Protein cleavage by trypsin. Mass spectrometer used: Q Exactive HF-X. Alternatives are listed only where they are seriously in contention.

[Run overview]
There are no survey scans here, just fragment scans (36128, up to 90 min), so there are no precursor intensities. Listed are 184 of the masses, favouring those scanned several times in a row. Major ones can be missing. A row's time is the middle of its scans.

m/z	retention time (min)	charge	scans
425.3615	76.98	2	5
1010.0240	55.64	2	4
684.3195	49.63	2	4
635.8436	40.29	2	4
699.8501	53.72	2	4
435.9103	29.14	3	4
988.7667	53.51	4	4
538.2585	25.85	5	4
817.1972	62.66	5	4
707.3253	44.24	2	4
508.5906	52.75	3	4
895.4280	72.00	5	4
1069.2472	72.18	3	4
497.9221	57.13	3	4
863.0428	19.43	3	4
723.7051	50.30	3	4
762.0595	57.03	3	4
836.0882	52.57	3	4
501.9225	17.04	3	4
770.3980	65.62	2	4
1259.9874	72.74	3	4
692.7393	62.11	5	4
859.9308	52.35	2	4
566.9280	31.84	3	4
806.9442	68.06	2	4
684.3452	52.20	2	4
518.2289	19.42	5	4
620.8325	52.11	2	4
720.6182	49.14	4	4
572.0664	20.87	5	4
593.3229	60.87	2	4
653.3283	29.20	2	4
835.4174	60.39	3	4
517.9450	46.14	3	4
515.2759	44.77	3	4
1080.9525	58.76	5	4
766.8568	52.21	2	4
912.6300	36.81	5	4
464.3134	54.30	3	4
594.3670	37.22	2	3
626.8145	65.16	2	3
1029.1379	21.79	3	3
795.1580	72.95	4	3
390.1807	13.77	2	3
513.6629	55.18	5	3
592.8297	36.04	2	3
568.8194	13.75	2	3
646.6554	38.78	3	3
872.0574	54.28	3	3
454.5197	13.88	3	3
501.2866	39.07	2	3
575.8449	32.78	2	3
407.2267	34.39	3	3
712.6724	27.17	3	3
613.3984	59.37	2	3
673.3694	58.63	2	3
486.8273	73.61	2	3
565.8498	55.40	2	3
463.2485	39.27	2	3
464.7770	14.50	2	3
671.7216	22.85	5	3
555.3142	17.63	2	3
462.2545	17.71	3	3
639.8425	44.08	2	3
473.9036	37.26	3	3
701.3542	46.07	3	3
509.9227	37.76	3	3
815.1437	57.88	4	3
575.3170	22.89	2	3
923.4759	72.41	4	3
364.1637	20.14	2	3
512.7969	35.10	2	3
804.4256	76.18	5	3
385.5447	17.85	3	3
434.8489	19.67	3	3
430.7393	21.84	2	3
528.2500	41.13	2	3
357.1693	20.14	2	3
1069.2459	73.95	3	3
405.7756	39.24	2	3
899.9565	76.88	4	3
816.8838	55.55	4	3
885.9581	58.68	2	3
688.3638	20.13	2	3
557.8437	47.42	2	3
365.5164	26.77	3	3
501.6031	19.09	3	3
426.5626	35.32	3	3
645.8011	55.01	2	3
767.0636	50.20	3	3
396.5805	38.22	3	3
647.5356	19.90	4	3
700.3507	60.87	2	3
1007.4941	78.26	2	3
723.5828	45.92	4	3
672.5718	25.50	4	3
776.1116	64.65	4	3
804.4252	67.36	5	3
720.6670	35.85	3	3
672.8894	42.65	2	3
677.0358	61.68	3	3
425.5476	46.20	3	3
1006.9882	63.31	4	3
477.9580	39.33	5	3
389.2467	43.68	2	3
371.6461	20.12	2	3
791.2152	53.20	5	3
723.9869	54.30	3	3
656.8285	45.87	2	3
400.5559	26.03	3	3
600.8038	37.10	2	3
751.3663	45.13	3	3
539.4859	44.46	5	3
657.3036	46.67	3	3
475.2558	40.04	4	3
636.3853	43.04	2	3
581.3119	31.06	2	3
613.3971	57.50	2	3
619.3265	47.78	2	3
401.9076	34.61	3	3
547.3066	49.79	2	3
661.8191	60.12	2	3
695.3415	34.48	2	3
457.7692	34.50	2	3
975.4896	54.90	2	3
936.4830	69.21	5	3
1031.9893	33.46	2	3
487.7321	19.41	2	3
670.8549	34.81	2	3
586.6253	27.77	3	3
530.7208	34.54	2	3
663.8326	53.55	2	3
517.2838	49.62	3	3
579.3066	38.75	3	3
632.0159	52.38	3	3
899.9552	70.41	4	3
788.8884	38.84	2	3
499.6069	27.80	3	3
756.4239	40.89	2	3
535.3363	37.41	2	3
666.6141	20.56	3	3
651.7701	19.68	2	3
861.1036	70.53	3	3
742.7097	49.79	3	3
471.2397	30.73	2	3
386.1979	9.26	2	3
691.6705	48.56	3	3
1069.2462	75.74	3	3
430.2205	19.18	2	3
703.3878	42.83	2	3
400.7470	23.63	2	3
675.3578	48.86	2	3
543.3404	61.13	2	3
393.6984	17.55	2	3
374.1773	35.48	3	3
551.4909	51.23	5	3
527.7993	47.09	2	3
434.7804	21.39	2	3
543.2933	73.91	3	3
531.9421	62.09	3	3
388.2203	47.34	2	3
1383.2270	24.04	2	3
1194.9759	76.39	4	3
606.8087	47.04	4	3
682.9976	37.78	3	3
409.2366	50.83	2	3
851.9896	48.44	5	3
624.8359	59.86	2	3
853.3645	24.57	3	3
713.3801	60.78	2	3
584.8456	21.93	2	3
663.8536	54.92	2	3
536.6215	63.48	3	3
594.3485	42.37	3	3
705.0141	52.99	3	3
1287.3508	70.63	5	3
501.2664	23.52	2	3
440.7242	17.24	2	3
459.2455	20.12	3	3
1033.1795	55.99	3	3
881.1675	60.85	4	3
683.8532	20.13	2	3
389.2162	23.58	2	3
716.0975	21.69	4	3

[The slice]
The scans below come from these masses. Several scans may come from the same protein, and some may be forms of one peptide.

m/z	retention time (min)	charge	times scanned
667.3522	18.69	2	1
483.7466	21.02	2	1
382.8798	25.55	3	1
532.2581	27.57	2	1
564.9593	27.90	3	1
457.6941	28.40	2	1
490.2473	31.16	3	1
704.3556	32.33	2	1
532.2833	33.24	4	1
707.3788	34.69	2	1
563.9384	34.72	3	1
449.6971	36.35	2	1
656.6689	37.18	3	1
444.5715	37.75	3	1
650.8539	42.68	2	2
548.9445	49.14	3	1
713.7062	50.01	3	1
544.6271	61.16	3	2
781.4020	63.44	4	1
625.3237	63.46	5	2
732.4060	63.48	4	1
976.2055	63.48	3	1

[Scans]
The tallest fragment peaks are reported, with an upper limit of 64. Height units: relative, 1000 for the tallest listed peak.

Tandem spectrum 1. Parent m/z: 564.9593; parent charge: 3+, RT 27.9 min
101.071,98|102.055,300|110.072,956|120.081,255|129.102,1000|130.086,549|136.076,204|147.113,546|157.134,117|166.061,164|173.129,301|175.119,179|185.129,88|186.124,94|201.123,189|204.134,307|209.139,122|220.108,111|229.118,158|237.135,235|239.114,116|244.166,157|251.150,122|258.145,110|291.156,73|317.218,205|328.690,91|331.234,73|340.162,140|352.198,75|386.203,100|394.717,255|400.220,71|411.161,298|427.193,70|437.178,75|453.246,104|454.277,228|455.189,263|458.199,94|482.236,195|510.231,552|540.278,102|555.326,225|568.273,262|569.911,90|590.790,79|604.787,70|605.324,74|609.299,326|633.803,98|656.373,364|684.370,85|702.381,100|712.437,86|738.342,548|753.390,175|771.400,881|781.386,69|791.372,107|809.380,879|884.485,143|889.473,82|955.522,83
Putative peptide: DGTHVVEALDTTHIGK (firm)
What each peak is: 129.102 -> y1-H2O+, 110.072 -> Imm-H, 771.400 -> y7+, 809.380 -> b8+, 510.231 -> b5+, 130.086 -> y1-NH3+, 738.342 -> b7+, 147.113 -> y1+, 656.373 -> y6+, 609.299 -> b6+, 204.134 -> y2+, 102.055 -> Imm-E, 411.161 -> b4+, 455.189 -> int DTTH, 237.135 -> int HV, 454.277 -> y4+, 555.326 -> y5+, 317.218 -> y3+, 482.236 -> a5+, 201.123 -> int VE-CO, 753.390 -> y7-H2O+, 229.118 -> int VE, 884.485 -> y8+, 340.162 -> int TTH, 251.150 -> int HI, 209.139 -> int HV-CO, 157.134 -> int AL-CO, 239.114 -> int TH, 791.372 -> b8-H2O+, 453.246 -> int TTHI, 386.203 -> y7++, 186.124 -> y2-H2O+, 328.690 -> y6++, 185.129 -> int AL, 955.522 -> y9+, 352.198 -> int THI, 781.386 -> a8+

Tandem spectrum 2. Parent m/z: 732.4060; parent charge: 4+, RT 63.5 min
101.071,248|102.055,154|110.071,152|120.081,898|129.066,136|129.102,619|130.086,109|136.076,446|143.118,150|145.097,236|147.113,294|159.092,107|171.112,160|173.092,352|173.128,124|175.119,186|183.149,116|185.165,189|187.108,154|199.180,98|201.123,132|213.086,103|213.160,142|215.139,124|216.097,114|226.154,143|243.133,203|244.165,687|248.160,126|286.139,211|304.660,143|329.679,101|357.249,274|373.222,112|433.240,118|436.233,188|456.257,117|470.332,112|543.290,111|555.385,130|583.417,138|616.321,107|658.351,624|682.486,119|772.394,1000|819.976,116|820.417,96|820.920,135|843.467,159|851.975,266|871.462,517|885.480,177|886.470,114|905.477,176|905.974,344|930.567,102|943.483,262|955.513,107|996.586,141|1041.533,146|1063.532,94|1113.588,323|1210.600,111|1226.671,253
Putative peptide: KTLLVQAGGQIEQISQSFLLNPQGQTK (good)
What each peak is: 772.394 -> y7+, 120.081 -> Imm-F, 658.351 -> y6+, 129.102 -> y1-H2O+, 1113.588 -> y21-H2O++, 147.113 -> y1+, 101.071 -> Imm-Q, 885.480 -> y8+, 102.055 -> Imm-E, 996.586 -> b10+, 555.385 -> b5+, 248.160 -> y2+, 433.240 -> y4+, 543.290 -> y5-H2O+, 130.086 -> y1-NH3+, 329.679 -> y6++

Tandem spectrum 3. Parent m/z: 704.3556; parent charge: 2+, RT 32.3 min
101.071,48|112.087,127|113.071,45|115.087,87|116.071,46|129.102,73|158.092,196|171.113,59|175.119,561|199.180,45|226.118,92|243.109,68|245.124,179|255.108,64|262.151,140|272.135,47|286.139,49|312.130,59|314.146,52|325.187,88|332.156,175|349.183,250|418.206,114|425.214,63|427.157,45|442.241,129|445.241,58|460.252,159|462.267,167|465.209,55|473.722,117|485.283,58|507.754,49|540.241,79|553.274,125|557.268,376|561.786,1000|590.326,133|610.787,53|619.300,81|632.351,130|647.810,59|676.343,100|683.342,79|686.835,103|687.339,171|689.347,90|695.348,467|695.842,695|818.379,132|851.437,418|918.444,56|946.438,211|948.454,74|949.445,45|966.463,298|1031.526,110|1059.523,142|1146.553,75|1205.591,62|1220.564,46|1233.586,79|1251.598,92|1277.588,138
Putative peptide: LGDRDFNQLSSR (firm)
What each peak is: 561.786 -> y9++, 695.842 -> p-NH3++, 175.119 -> y1+, 695.348 -> p-H2O++, 851.437 -> y7+, 557.268 -> b5+, 966.463 -> y8+, 349.183 -> y3+, 946.438 -> b8+, 158.092 -> y1-NH3+, 245.124 -> y2-NH3+, 332.156 -> y3-NH3+, 687.339 -> y6-NH3+, 462.267 -> y4+, 1059.523 -> b9+, 262.151 -> y2+, 1277.588 -> y11-NH3+, 590.326 -> y5+, 818.379 -> b7+, 442.241 -> b4+, 112.087 -> Imm-R-NH3, 553.274 -> y9-NH3++, 473.722 -> b8++, 1031.526 -> a9+, 619.300 -> y10++, 540.241 -> b5-NH3+, 1233.586 -> b11+, 1146.553 -> b10+, 948.454 -> y8-H2O+, 243.109 -> int NQ, 425.214 -> b4-NH3+, 1205.591 -> a11+, 171.113 -> b2+, 647.810 -> y11++, 445.241 -> y4-NH3+, 918.444 -> a8+, 465.209 -> b8-NH3++, 610.787 -> y10-NH3++, 286.139 -> b3+, 101.071 -> Imm-Q, 272.135 -> int DR, 1220.564 -> y10-NH3+, 949.445 -> y8-NH3+

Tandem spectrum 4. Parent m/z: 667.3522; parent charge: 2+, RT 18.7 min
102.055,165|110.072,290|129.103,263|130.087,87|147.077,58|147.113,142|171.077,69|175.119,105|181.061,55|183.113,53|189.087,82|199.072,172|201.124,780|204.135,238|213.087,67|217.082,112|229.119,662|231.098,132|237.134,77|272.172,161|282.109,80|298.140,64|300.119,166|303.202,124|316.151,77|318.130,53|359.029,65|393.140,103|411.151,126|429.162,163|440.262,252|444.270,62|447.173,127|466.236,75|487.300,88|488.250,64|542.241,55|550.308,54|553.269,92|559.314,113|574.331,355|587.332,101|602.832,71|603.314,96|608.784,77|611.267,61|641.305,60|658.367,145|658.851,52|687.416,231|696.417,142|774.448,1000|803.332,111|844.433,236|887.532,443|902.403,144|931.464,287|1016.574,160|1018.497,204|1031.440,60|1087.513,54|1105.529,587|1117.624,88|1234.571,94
Putative peptide: ESTEISLSSKPR (firm)
What each peak is: 774.448 -> y7+, 887.532 -> y8+, 574.331 -> y5+, 687.416 -> y6+, 199.072 -> b2-H2O+, 300.119 -> b3-H2O+, 102.055 -> a1+, 429.162 -> b4-H2O+, 272.172 -> y2+, 1016.574 -> y9+, 447.173 -> b4+, 559.314 -> y10++, 217.082 -> b2+, 175.119 -> y1+, 487.300 -> y4+, 1117.624 -> y10+, 189.087 -> a2+, 602.832 -> y11++, 444.270 -> y8++, 542.241 -> b5-H2O+, 550.308 -> y10-H2O++, 318.130 -> b3+

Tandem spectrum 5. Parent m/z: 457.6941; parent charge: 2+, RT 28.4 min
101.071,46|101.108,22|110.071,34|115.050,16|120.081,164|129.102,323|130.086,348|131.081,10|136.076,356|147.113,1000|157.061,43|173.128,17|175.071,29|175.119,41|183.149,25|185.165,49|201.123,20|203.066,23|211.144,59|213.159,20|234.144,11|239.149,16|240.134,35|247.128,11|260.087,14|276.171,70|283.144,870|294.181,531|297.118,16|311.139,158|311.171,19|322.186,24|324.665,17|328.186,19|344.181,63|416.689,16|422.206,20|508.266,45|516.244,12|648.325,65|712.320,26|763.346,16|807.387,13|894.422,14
Putative peptide: SDGM[+15.9949]WFR (good)
What each peak is: 120.081 -> Imm-F, 648.325 -> y5-CH4SO+, 508.266 -> y3+, 175.119 -> y1+, 175.071 -> a2+, 712.320 -> y5+, 322.186 -> y2+, 203.066 -> b2+, 763.346 -> y6-CH4SO+, 260.087 -> b3+

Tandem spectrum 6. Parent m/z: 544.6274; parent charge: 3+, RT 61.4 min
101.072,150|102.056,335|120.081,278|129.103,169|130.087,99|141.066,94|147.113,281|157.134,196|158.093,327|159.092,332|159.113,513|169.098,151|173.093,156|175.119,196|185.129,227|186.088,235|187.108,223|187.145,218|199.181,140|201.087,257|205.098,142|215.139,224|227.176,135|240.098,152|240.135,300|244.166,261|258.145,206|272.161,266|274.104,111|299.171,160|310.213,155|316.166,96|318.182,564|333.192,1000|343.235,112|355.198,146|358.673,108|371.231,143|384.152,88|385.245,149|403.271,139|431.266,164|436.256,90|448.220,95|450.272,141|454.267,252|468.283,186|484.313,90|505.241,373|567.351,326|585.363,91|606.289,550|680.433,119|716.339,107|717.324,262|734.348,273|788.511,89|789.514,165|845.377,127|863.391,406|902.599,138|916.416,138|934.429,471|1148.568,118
Putative peptide: VSALLTLAEQTGDWK (firm)
What each peak is: 333.192 -> y2+, 606.289 -> y5+, 159.113 -> a2+, 934.429 -> y8+, 863.391 -> y7+, 505.241 -> y4+, 102.056 -> Imm-E, 159.092 -> Imm-W, 567.351 -> b6-H2O+, 240.135 -> b3-H2O+, 147.113 -> y1+, 734.348 -> y6+, 272.161 -> int SAL, 717.324 -> y6-NH3+, 201.087 -> int AE, 185.129 -> int AL, 215.139 -> int LT, 187.108 -> b2+, 187.145 -> int LT-CO, 258.145 -> b3+, 157.134 -> int AL-CO, 129.103 -> y1-H2O+, 173.093 -> int AE-CO, 169.098 -> b2-H2O+, 101.072 -> Imm-Q, 385.245 -> int SALL, 371.231 -> b4+, 199.181 -> int LL-CO, 916.416 -> y8-H2O+, 227.176 -> int LL, 845.377 -> y7-H2O+, 680.433 -> b7-H2O+, 1148.568 -> y10+, 343.235 -> a4+, 274.104 -> int TGD, 358.673 -> y6-H2O++, 716.339 -> y6-H2O+, 130.087 -> y1-NH3+, 316.166 -> y2-NH3+, 448.220 -> y3+, 585.363 -> b6+, 484.313 -> b5+

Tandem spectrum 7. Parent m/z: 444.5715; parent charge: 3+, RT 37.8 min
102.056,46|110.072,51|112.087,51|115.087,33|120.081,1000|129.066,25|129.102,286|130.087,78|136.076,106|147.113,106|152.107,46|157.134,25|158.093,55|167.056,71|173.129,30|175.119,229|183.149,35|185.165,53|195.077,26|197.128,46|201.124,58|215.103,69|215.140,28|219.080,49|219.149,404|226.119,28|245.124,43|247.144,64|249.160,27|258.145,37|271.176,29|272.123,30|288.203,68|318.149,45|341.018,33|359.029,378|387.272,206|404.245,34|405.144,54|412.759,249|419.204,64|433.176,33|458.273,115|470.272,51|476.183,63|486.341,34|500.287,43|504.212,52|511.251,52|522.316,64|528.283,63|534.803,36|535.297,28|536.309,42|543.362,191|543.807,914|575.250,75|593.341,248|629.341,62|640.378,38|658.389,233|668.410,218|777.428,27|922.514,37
Putative peptide: M[+15.9949]AVDAAVDGVVIR (firm)
What each peak is: 658.389 -> y6+, 175.119 -> y1+, 387.272 -> y3+, 543.362 -> y5+, 575.250 -> b6+, 288.203 -> y2+, 158.093 -> y1-NH3+, 504.212 -> b5+, 511.251 -> b6-CH4SO+, 112.087 -> Imm-R-NH3, 219.080 -> b2+, 318.149 -> b3+, 640.378 -> y6-H2O+, 486.341 -> y4+, 433.176 -> b4+, 271.176 -> y2-NH3+

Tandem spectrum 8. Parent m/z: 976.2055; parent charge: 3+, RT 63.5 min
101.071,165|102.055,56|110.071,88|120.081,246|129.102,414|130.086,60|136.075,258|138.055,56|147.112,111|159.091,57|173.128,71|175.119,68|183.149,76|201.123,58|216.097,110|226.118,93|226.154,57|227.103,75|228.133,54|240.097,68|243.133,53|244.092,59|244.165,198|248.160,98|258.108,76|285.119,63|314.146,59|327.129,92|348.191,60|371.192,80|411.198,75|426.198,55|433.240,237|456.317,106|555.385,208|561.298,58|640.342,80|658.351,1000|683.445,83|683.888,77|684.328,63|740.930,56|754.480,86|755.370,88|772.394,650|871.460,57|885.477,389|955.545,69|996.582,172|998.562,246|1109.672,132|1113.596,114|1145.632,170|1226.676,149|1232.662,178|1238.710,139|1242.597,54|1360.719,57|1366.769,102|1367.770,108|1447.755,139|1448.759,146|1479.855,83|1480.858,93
Same neutral mass as scan 2, in a different charge state and at about the same time. Recurring here: scan 2's b5+, b10+, y1+, y2+, y4+, y6+, y7+ and y8+.
Putative peptide: KTLLVQAGGQIEQISQSFLLNPQGQTK (firm)
What each peak is: 658.351 -> y6+, 772.394 -> y7+, 129.102 -> y1-H2O+, 885.477 -> y8+, 120.081 -> Imm-F, 998.562 -> y9+, 433.240 -> y4+, 555.385 -> b5+, 1232.662 -> y11+, 996.582 -> b10+, 1145.632 -> y10+, 101.071 -> Imm-Q, 1448.759 -> y13+ isotope, 1447.755 -> y13+, 1238.710 -> b12+, 1109.672 -> b11+, 147.112 -> y1+, 216.097 -> int SQ, 1367.770 -> b13+ isotope, 456.317 -> b4+, 1366.769 -> b13+, 248.160 -> y2+, 226.118 -> int PQ, 1480.858 -> b14+ isotope, 755.370 -> y7-NH3+, 754.480 -> b7+, 1479.855 -> b14+, 683.445 -> b6+, 371.192 -> int QIE, 640.342 -> y6-H2O+, 683.888 -> b13++, 258.108 -> int EQ, 411.198 -> int PQGQ, 173.128 -> int IS-CO, 240.097 -> int EQ-H2O, 348.191 -> int SFL, 130.086 -> y1-NH3+, 314.146 -> int QGQ, 561.298 -> y5+, 201.123 -> int IS, 1360.719 -> y12+, 102.055 -> Imm-E, 228.133 -> int VQ, 243.133 -> int IE

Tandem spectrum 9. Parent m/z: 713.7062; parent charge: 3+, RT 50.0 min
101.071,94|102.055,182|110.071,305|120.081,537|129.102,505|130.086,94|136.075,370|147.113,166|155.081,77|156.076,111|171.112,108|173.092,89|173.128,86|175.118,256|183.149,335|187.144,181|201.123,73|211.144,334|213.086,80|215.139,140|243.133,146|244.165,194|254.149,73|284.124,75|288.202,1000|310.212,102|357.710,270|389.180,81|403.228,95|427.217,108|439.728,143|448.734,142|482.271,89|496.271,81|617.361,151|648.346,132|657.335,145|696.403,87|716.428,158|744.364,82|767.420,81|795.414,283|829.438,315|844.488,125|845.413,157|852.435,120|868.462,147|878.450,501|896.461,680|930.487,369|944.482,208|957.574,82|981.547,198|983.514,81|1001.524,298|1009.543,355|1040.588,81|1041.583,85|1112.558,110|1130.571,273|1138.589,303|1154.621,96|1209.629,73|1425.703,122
Putative peptide: IRQYSFTIEATDPTIDLR (firm)
What each peak is: 288.202 -> y2+, 896.461 -> b7+, 120.081 -> Imm-F, 878.450 -> b7-H2O+, 136.075 -> Imm-Y, 930.487 -> y8+, 1009.543 -> b8+, 829.438 -> y7+, 1138.589 -> b9+, 1001.524 -> y9+, 795.414 -> b6+, 1130.571 -> y10+, 357.710 -> y6++, 175.118 -> y1+, 981.547 -> a8+, 102.055 -> Imm-E, 187.144 -> int TI-CO, 617.361 -> y5+, 868.462 -> a7+, 243.133 -> int IE, 439.728 -> b7-H2O++, 448.734 -> b7++, 215.139 -> int TI, 648.346 -> b5+, 1425.703 -> b12+, 1112.558 -> y10-H2O+, 427.217 -> int DPTI, 403.228 -> y3+, 101.071 -> Imm-Q, 173.092 -> int AT, 696.403 -> y6-H2O+, 983.514 -> y9-H2O+, 496.271 -> b8-H2O++, 767.420 -> a6+, 213.086 -> int DP, 155.081 -> int AT-H2O, 1209.629 -> b10+

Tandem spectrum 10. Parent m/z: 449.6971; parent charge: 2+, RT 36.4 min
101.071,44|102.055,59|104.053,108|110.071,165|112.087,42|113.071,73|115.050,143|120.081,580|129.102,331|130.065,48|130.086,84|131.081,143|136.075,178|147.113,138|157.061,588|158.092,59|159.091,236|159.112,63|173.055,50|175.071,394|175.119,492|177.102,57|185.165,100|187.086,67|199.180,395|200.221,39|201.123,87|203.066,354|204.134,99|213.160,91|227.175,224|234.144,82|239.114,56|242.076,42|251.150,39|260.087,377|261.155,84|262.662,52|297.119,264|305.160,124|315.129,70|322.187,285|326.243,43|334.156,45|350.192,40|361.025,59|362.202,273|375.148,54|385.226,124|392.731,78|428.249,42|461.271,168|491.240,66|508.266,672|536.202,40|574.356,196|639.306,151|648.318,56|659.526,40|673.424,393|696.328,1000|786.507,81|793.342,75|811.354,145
Compared with scan 5, this peptide measures about 15.99 Da lighter. The peaks in common include that scan's b2+, b3+, y1+, y2+ and y3+. Moved by the same mass: scan 5's y5+ to 696.328.
Putative peptide: SDGMWFR (firm)
What each peak is: 696.328 -> y5+, 508.266 -> y3+, 120.081 -> Imm-F, 175.119 -> y1+, 175.071 -> a2+, 260.087 -> b3+, 203.066 -> b2+, 322.187 -> y2+, 159.091 -> Imm-W, 639.306 -> y4+, 811.354 -> y6+, 305.160 -> y2-NH3+, 104.053 -> Imm-M, 793.342 -> y6-H2O+, 491.240 -> y3-NH3+, 158.092 -> y1-NH3+, 375.148 -> int GMW, 173.055 -> int DG, 334.156 -> int WF, 112.087 -> Imm-R-NH3, 242.076 -> b3-H2O+
Likely interfering peptide: LLVLVTGGK [z=2] - 147.113 -> y1+, 204.134 -> y2+, 227.175 -> b2+, 261.155 -> y3+, 326.243 -> b3+, 362.202 -> y4+, 461.271 -> y5+, 574.356 -> y6+, 673.424 -> y7+, 786.507 -> y8+

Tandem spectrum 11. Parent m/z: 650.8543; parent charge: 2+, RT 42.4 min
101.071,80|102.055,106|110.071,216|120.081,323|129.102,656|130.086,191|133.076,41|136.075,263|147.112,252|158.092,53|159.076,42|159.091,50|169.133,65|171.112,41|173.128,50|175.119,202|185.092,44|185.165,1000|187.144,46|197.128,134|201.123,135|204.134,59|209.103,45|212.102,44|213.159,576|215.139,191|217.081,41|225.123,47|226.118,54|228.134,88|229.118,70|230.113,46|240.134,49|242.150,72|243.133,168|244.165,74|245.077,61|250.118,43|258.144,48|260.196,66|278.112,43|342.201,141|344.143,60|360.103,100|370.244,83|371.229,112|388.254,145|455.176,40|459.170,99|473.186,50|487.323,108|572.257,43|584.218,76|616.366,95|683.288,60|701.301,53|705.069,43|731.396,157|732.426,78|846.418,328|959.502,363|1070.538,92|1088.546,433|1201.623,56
Putative peptide: VLELDDEVQIK (firm)
What each peak is: 185.165 -> a2+, 129.102 -> y1-H2O+, 213.159 -> b2+, 1088.546 -> y9+, 959.502 -> y8+, 846.418 -> y7+, 147.112 -> y1+, 130.086 -> y1-NH3+, 215.139 -> int LE-CO, 243.133 -> int LE, 731.396 -> y6+, 388.254 -> y3+, 342.201 -> b3+, 201.123 -> int LD-CO, 371.229 -> y3-NH3+, 487.323 -> y4+, 102.055 -> Imm-E, 360.103 -> int DDE, 459.170 -> int DDEV, 616.366 -> y5+, 1070.538 -> y9-H2O+, 228.134 -> int VQ, 370.244 -> y3-H2O+, 101.071 -> Imm-Q, 242.150 -> int QI, 229.118 -> int LD, 260.196 -> y2+, 245.077 -> int DE, 344.143 -> int LDD, 1201.623 -> y10+, 473.186 -> int ELDD, 225.123 -> int LE-H2O, 217.081 -> int DE-CO

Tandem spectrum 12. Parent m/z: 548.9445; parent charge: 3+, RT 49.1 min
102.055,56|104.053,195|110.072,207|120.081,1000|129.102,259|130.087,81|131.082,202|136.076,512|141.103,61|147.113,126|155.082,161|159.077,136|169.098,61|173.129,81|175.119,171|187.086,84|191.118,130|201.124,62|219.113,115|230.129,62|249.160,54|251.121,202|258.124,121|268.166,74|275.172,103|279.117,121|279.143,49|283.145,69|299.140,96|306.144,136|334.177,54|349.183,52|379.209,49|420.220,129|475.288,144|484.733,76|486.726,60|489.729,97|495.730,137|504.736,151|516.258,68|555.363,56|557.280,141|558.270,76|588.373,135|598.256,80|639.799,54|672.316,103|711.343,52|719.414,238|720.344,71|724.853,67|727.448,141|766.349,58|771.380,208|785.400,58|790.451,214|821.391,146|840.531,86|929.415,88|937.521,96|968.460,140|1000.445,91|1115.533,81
Putative peptide: VPGLYFFTYHASSR (firm)
What each peak is: 120.081 -> Imm-F, 136.076 -> Imm-Y, 110.072 -> Imm-H, 175.119 -> y1+, 821.391 -> y7+, 557.280 -> y5+, 968.460 -> y8+, 420.220 -> y4+, 1115.533 -> y9+, 558.270 -> y9++, 484.733 -> y8++, 268.166 -> int PGL, 720.344 -> y6+, 724.853 -> y12++, 639.799 -> y10++, 334.177 -> int GLY, 349.183 -> y3+, 279.143 -> y5++

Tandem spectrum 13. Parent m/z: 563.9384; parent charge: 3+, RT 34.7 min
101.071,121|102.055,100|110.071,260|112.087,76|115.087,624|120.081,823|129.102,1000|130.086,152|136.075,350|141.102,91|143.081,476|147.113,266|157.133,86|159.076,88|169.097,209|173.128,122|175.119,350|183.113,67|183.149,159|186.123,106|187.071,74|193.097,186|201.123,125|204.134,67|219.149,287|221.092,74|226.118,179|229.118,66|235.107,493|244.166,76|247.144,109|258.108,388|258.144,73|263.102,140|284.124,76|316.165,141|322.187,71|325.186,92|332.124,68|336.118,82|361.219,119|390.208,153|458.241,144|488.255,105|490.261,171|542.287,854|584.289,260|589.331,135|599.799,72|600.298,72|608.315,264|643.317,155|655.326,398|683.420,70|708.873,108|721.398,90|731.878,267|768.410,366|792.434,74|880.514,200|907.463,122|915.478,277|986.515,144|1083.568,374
Putative peptide: AADFSDPAFLAH[+57.0215]TNR (good)
What each peak is: 542.287 -> y9++, 120.081 -> Imm-F, 115.087 -> a2+, 235.107 -> int FS, 143.081 -> b2+, 655.326 -> y5+, 258.108 -> b3+, 1083.568 -> y9+, 768.410 -> y6+, 175.119 -> y1+, 915.478 -> y7+, 110.071 -> Imm-H, 584.289 -> y4+, 169.097 -> int PA, 643.317 -> y11++, 390.208 -> y3+, 986.515 -> y8+, 458.241 -> y7++, 316.165 -> int PAF, 263.102 -> int DF, 141.102 -> int PA-CO, 159.076 -> int AD-CO, 284.124 -> int DPA, 112.087 -> Imm-R-NH3, 187.071 -> int AD, 600.298 -> y10++ isotope, 599.799 -> y10++

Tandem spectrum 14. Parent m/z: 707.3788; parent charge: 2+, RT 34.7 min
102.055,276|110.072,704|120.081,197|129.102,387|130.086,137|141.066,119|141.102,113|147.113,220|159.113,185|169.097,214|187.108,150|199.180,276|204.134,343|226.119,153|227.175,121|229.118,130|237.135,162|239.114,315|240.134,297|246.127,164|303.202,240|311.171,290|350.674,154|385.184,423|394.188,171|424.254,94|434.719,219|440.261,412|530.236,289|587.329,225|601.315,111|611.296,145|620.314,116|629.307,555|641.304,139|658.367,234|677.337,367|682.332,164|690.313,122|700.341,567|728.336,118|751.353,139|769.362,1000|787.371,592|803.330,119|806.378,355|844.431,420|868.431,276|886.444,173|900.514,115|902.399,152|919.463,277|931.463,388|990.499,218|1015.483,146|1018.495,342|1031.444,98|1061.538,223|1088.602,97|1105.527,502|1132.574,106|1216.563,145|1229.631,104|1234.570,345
Putative peptide: ALPAAAIEGPAYNR (good)
What each peak is: 677.337 -> y6+, 806.378 -> y7+, 919.463 -> y8+, 102.055 -> Imm-E, 1061.538 -> y10+, 990.499 -> y9+, 620.314 -> y5+, 1132.574 -> y11+, 1229.631 -> y12+, 424.254 -> b5+
Likely interfering peptide: HTFSGVASVESSSGEAFHVGK [z=3] - 147.113 -> y1+, 204.134 -> y2+, 239.114 -> b2+, 303.202 -> y3+, 440.261 -> y4+, 530.236 -> b5+, 587.329 -> y5+, 629.307 -> b6+, 658.367 -> y6+, 700.341 -> b7+, 787.371 -> b8+, 844.431 -> y8+, 886.444 -> b9+, 931.463 -> y9+, 1015.483 -> b10+, 1018.495 -> y10+, 1105.527 -> y11+, 1234.570 -> y12+

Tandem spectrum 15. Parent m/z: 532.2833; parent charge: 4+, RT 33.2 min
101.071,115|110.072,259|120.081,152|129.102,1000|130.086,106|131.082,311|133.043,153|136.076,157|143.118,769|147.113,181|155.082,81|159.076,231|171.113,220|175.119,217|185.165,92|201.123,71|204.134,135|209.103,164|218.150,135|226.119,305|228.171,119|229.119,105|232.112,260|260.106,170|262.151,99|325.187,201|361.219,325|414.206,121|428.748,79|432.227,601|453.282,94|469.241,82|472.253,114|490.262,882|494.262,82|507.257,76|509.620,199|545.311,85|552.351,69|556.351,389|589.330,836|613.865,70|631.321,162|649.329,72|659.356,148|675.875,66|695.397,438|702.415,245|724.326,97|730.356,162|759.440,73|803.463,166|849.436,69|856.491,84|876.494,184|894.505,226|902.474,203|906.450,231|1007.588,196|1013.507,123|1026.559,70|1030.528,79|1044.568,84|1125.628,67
Putative peptide: AVC[+57.0215]VLKGDGPVQGTIHFEAK (good)
What each peak is: 129.102 -> y1-H2O+, 143.118 -> a2+, 110.072 -> Imm-H, 171.113 -> b2+, 902.474 -> y8+, 325.187 -> int PVQ, 147.113 -> y1+, 631.321 -> y5+, 133.043 -> Imm-C(cam), 120.081 -> Imm-F, 218.150 -> y2+, 1013.507 -> y9-NH3+, 101.071 -> Imm-Q, 130.086 -> y1-NH3+, 494.262 -> y4+, 1030.528 -> y9+, 507.257 -> y9-NH3++, 201.123 -> y2-NH3+

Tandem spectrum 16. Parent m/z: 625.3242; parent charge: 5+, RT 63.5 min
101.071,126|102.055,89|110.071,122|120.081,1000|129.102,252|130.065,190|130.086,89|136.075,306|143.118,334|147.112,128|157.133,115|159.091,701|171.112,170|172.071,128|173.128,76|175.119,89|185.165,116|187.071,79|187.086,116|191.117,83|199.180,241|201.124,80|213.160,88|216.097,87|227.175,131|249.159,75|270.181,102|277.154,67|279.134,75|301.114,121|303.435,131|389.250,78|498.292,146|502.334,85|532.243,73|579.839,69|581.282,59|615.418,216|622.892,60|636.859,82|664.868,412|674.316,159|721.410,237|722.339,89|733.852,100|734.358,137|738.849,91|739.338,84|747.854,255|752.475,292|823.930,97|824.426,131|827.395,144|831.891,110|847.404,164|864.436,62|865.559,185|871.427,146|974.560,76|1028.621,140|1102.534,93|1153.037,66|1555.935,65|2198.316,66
Putative peptide: RGFGSLNDKGEGEFWLGNEYLHLLTLR with an M+1 precursor (firm)
What each peak is: 120.081 -> Imm-F, 159.091 -> Imm-W, 664.868 -> y11++, 143.118 -> int LG-CO, 136.075 -> Imm-Y, 752.475 -> y6+, 747.854 -> b14++, 199.180 -> int LL-CO, 721.410 -> y12++, 615.418 -> y5+, 865.559 -> y7+, 171.112 -> int LG, 847.404 -> b8+, 674.316 -> b13++, 1028.621 -> y8+, 227.175 -> int LL, 172.071 -> int GN, 110.071 -> Imm-H, 301.114 -> int GNE, 831.891 -> b15-H2O++, 738.849 -> b14-H2O++, 102.055 -> Imm-E, 175.119 -> y1+, 502.334 -> y4+, 739.338 -> b14-NH3++, 201.124 -> int SL, 187.071 -> int GE, 389.250 -> y3+, 173.128 -> int SL-CO, 249.159 -> int YL-CO, 277.154 -> int YL, 581.282 -> b11++

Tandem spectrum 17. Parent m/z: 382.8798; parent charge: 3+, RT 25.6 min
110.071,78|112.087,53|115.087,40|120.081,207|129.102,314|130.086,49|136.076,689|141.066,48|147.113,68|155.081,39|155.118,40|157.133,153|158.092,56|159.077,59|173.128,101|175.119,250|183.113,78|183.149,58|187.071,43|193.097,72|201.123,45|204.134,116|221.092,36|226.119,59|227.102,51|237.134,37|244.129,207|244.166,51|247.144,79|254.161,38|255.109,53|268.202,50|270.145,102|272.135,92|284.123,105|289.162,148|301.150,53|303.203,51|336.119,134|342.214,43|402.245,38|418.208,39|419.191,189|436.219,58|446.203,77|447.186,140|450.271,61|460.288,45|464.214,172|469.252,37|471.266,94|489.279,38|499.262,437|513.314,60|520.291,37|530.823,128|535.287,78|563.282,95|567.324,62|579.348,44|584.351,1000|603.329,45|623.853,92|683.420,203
Putative peptide: KDGYVLS[-18.0106]LNR (good)
What each peak is: 584.351 -> y5+, 136.076 -> Imm-Y, 175.119 -> y1+, 244.129 -> b2+, 683.420 -> y6+, 464.214 -> b4+, 289.162 -> y2+, 447.186 -> b4-NH3+, 336.119 -> int DGY, 284.123 -> b3-NH3+, 563.282 -> b5+, 471.266 -> y4+, 272.135 -> y2-NH3+, 535.287 -> a5+, 183.113 -> int LS[-18.0106], 446.203 -> b4-H2O+, 193.097 -> int GY-CO, 567.324 -> y5-NH3+, 226.119 -> b2-H2O+, 436.219 -> a4+, 158.092 -> y1-NH3+, 301.150 -> b3+, 112.087 -> Imm-R-NH3, 227.102 -> b2-NH3+, 342.214 -> y6++, 155.118 -> int LS[-18.0106]-CO, 402.245 -> y3+, 221.092 -> int GY

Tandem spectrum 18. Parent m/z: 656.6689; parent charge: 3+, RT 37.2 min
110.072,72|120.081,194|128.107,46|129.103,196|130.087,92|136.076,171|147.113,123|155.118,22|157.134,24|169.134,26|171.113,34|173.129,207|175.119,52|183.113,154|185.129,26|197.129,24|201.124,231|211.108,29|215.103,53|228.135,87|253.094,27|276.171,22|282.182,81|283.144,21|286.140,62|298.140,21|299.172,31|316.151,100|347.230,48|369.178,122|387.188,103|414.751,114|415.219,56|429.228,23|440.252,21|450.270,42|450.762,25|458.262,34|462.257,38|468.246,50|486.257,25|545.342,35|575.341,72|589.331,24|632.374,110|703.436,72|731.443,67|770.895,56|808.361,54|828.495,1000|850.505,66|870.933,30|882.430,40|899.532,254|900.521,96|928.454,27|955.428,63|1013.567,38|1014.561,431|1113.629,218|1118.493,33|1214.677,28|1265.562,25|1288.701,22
Putative peptide: LNAEHDGAFYFKIDTVK (firm)
What each peak is: 129.103 -> y1-H2O+, 120.081 -> Imm-F, 136.076 -> Imm-Y, 147.113 -> y1+, 316.151 -> int DTV, 130.087 -> y1-NH3+, 228.135 -> b2+, 703.436 -> y6+, 575.341 -> y5+, 110.072 -> Imm-H, 850.505 -> y7+, 955.428 -> b9+, 770.895 -> y13++, 808.361 -> b8+, 347.230 -> y3+, 462.257 -> y4+, 1013.567 -> y8+, 458.262 -> int KIDT, 1118.493 -> b10+, 299.172 -> b3+, 870.933 -> y15++, 211.108 -> b2-NH3+, 1265.562 -> b11+, 1288.701 -> y11+, 283.144 -> b5++, 298.140 -> int DTV-H2O
Likely interfering peptide: VTVDAPVSSVALR [z=2] - 175.119 -> y1+, 201.124 -> b2+, 415.219 -> b4+, 486.257 -> b5+, 545.342 -> y5+, 632.374 -> y6+, 731.443 -> y7+, 828.495 -> y8+, 899.532 -> y9+, 1014.561 -> y10+, 1113.629 -> y11+, 1214.677 -> y12+

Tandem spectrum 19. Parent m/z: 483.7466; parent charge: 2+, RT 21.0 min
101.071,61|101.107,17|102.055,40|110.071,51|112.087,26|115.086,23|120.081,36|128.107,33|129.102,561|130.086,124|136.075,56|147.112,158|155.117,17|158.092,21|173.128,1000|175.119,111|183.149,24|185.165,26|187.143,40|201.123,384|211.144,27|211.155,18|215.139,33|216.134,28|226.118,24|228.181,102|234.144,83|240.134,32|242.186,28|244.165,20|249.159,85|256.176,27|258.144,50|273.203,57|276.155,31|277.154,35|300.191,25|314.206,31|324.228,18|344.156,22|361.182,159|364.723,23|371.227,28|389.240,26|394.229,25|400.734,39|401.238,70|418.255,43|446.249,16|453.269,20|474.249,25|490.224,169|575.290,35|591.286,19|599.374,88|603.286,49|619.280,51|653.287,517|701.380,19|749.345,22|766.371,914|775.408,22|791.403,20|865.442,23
Putative peptide: TVIYEGER (firm)
What each peak is: 173.128 -> a2+, 766.371 -> y6+, 653.287 -> y5+, 201.123 -> b2+, 490.224 -> y4+, 361.182 -> y3+, 175.119 -> y1+, 249.159 -> int IY-CO, 136.075 -> Imm-Y, 102.055 -> Imm-E, 277.154 -> int IY, 314.206 -> b3+, 112.087 -> Imm-R-NH3, 865.442 -> y7+, 344.156 -> y3-NH3+, 749.345 -> y6-NH3+, 158.092 -> y1-NH3+

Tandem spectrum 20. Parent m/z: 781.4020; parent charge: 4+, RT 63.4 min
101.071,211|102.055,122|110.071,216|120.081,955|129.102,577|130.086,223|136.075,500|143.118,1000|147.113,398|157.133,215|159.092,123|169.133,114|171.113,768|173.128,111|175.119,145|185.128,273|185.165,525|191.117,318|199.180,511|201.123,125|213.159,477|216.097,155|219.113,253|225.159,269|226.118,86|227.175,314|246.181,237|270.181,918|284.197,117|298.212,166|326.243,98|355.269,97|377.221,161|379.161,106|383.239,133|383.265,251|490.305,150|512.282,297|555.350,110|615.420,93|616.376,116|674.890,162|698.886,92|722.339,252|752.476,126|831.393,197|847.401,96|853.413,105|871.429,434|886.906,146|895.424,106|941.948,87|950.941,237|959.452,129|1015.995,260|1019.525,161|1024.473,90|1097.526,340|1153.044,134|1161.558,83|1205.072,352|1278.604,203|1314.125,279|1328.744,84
Putative peptide: RGFGSLNDKGEGEFWLGNEYLHLLTLR with an M+1 precursor (tentative)
What each peak is: 120.081 -> Imm-F, 136.075 -> Imm-Y, 110.071 -> Imm-H, 175.119 -> y1+, 752.476 -> y6+, 159.092 -> Imm-W, 102.055 -> Imm-E, 847.401 -> b8+, 615.420 -> y5+, 1328.744 -> y11+, 1161.558 -> b11+

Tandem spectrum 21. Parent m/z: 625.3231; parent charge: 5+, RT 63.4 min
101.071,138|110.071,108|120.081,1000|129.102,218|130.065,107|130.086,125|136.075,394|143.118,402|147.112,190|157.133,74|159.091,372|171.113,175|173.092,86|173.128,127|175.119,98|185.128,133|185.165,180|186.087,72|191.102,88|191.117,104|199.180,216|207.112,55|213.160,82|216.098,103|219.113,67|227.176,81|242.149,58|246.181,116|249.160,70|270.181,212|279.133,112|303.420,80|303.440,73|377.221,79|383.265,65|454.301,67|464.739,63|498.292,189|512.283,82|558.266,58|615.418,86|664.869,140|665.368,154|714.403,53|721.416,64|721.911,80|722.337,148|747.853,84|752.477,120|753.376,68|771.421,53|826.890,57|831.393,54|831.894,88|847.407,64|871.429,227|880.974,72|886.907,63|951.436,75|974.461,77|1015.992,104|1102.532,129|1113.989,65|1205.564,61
Putative peptide: RGFGSLNDKGEGEFWLGNEYLHLLTLR with an M+1 precursor (good)
What each peak is: 120.081 -> Imm-F, 136.075 -> Imm-Y, 159.091 -> Imm-W, 665.368 -> y11++ isotope, 664.869 -> y11++, 752.477 -> y6+, 110.071 -> Imm-H, 175.119 -> y1+, 831.894 -> b15-H2O++, 615.418 -> y5+, 747.853 -> b14++, 721.911 -> y12++ isotope, 974.461 -> b18-NH3++, 721.416 -> y12++, 847.407 -> b8+

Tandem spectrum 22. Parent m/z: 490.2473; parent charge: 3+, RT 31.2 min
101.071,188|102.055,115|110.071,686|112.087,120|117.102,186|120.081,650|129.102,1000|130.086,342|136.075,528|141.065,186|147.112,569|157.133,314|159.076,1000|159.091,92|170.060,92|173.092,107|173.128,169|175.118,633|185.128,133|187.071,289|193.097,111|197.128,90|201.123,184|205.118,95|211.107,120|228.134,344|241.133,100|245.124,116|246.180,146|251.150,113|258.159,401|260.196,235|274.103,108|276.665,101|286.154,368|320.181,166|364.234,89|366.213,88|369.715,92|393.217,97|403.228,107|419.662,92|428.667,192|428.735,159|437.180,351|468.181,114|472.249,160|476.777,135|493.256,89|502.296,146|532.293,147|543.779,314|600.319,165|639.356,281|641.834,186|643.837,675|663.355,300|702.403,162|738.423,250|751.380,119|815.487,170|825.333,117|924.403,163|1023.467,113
Putative peptide: DASDQHIEDVVLK (firm)
What each peak is: 129.102 -> y1-H2O+, 159.076 -> a2+, 110.071 -> Imm-H, 147.112 -> y1+, 130.086 -> y1-NH3+, 187.071 -> b2+, 260.196 -> y2+, 101.071 -> Imm-Q, 641.834 -> y11++, 815.487 -> y7+, 702.403 -> y6+, 532.293 -> y9-NH3++, 476.777 -> y8++, 102.055 -> Imm-E, 468.181 -> int SDQH, 274.103 -> b3+

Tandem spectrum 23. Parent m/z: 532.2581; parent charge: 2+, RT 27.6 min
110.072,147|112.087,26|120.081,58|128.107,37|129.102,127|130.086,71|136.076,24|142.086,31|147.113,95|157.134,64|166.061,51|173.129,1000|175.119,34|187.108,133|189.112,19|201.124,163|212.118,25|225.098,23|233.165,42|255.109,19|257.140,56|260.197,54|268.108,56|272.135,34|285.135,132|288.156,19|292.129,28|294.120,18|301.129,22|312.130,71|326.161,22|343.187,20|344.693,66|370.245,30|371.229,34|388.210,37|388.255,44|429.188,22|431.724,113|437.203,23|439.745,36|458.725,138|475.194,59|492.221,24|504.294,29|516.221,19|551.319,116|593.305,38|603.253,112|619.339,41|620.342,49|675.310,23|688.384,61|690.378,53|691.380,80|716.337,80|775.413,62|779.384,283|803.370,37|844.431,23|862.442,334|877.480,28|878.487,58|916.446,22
Putative peptide: FHWRPTGY (firm)
What each peak is: 779.384 -> y6+, 110.072 -> Imm-H, 458.725 -> y7++, 285.135 -> b2+, 120.081 -> Imm-F, 257.140 -> a2+, 593.305 -> y5+, 112.087 -> Imm-R-NH3, 136.076 -> Imm-Y, 437.203 -> y4+, 916.446 -> y7+

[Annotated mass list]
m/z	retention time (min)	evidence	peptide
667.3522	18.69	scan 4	ESTEISLSSKPR
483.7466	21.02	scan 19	TVIYEGER
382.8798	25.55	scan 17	KDGYVLS[-18.0106]LNR
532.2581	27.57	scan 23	FHWRPTGY
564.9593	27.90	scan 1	DGTHVVEALDTTHIGK
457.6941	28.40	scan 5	SDGM[+15.9949]WFR
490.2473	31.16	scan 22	DASDQHIEDVVLK
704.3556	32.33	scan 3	LGDRDFNQLSSR
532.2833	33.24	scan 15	AVC[+57.0215]VLKGDGPVQGTIHFEAK
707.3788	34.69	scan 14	ALPAAAIEGPAYNR
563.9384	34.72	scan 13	AADFSDPAFLAH[+57.0215]TNR
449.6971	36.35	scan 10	SDGMWFR
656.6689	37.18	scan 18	LNAEHDGAFYFKIDTVK
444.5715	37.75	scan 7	M[+15.9949]AVDAAVDGVVIR
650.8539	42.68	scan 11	VLELDDEVQIK
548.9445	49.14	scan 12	VPGLYFFTYHASSR
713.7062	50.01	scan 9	IRQYSFTIEATDPTIDLR
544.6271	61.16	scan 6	VSALLTLAEQTGDWK
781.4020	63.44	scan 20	RGFGSLNDKGEGEFWLGNEYLHLLTLR with an M+1 precursor (uncertain)
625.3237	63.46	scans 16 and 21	RGFGSLNDKGEGEFWLGNEYLHLLTLR with an M+1 precursor
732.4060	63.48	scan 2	KTLLVQAGGQIEQISQSFLLNPQGQTK
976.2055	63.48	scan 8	KTLLVQAGGQIEQISQSFLLNPQGQTK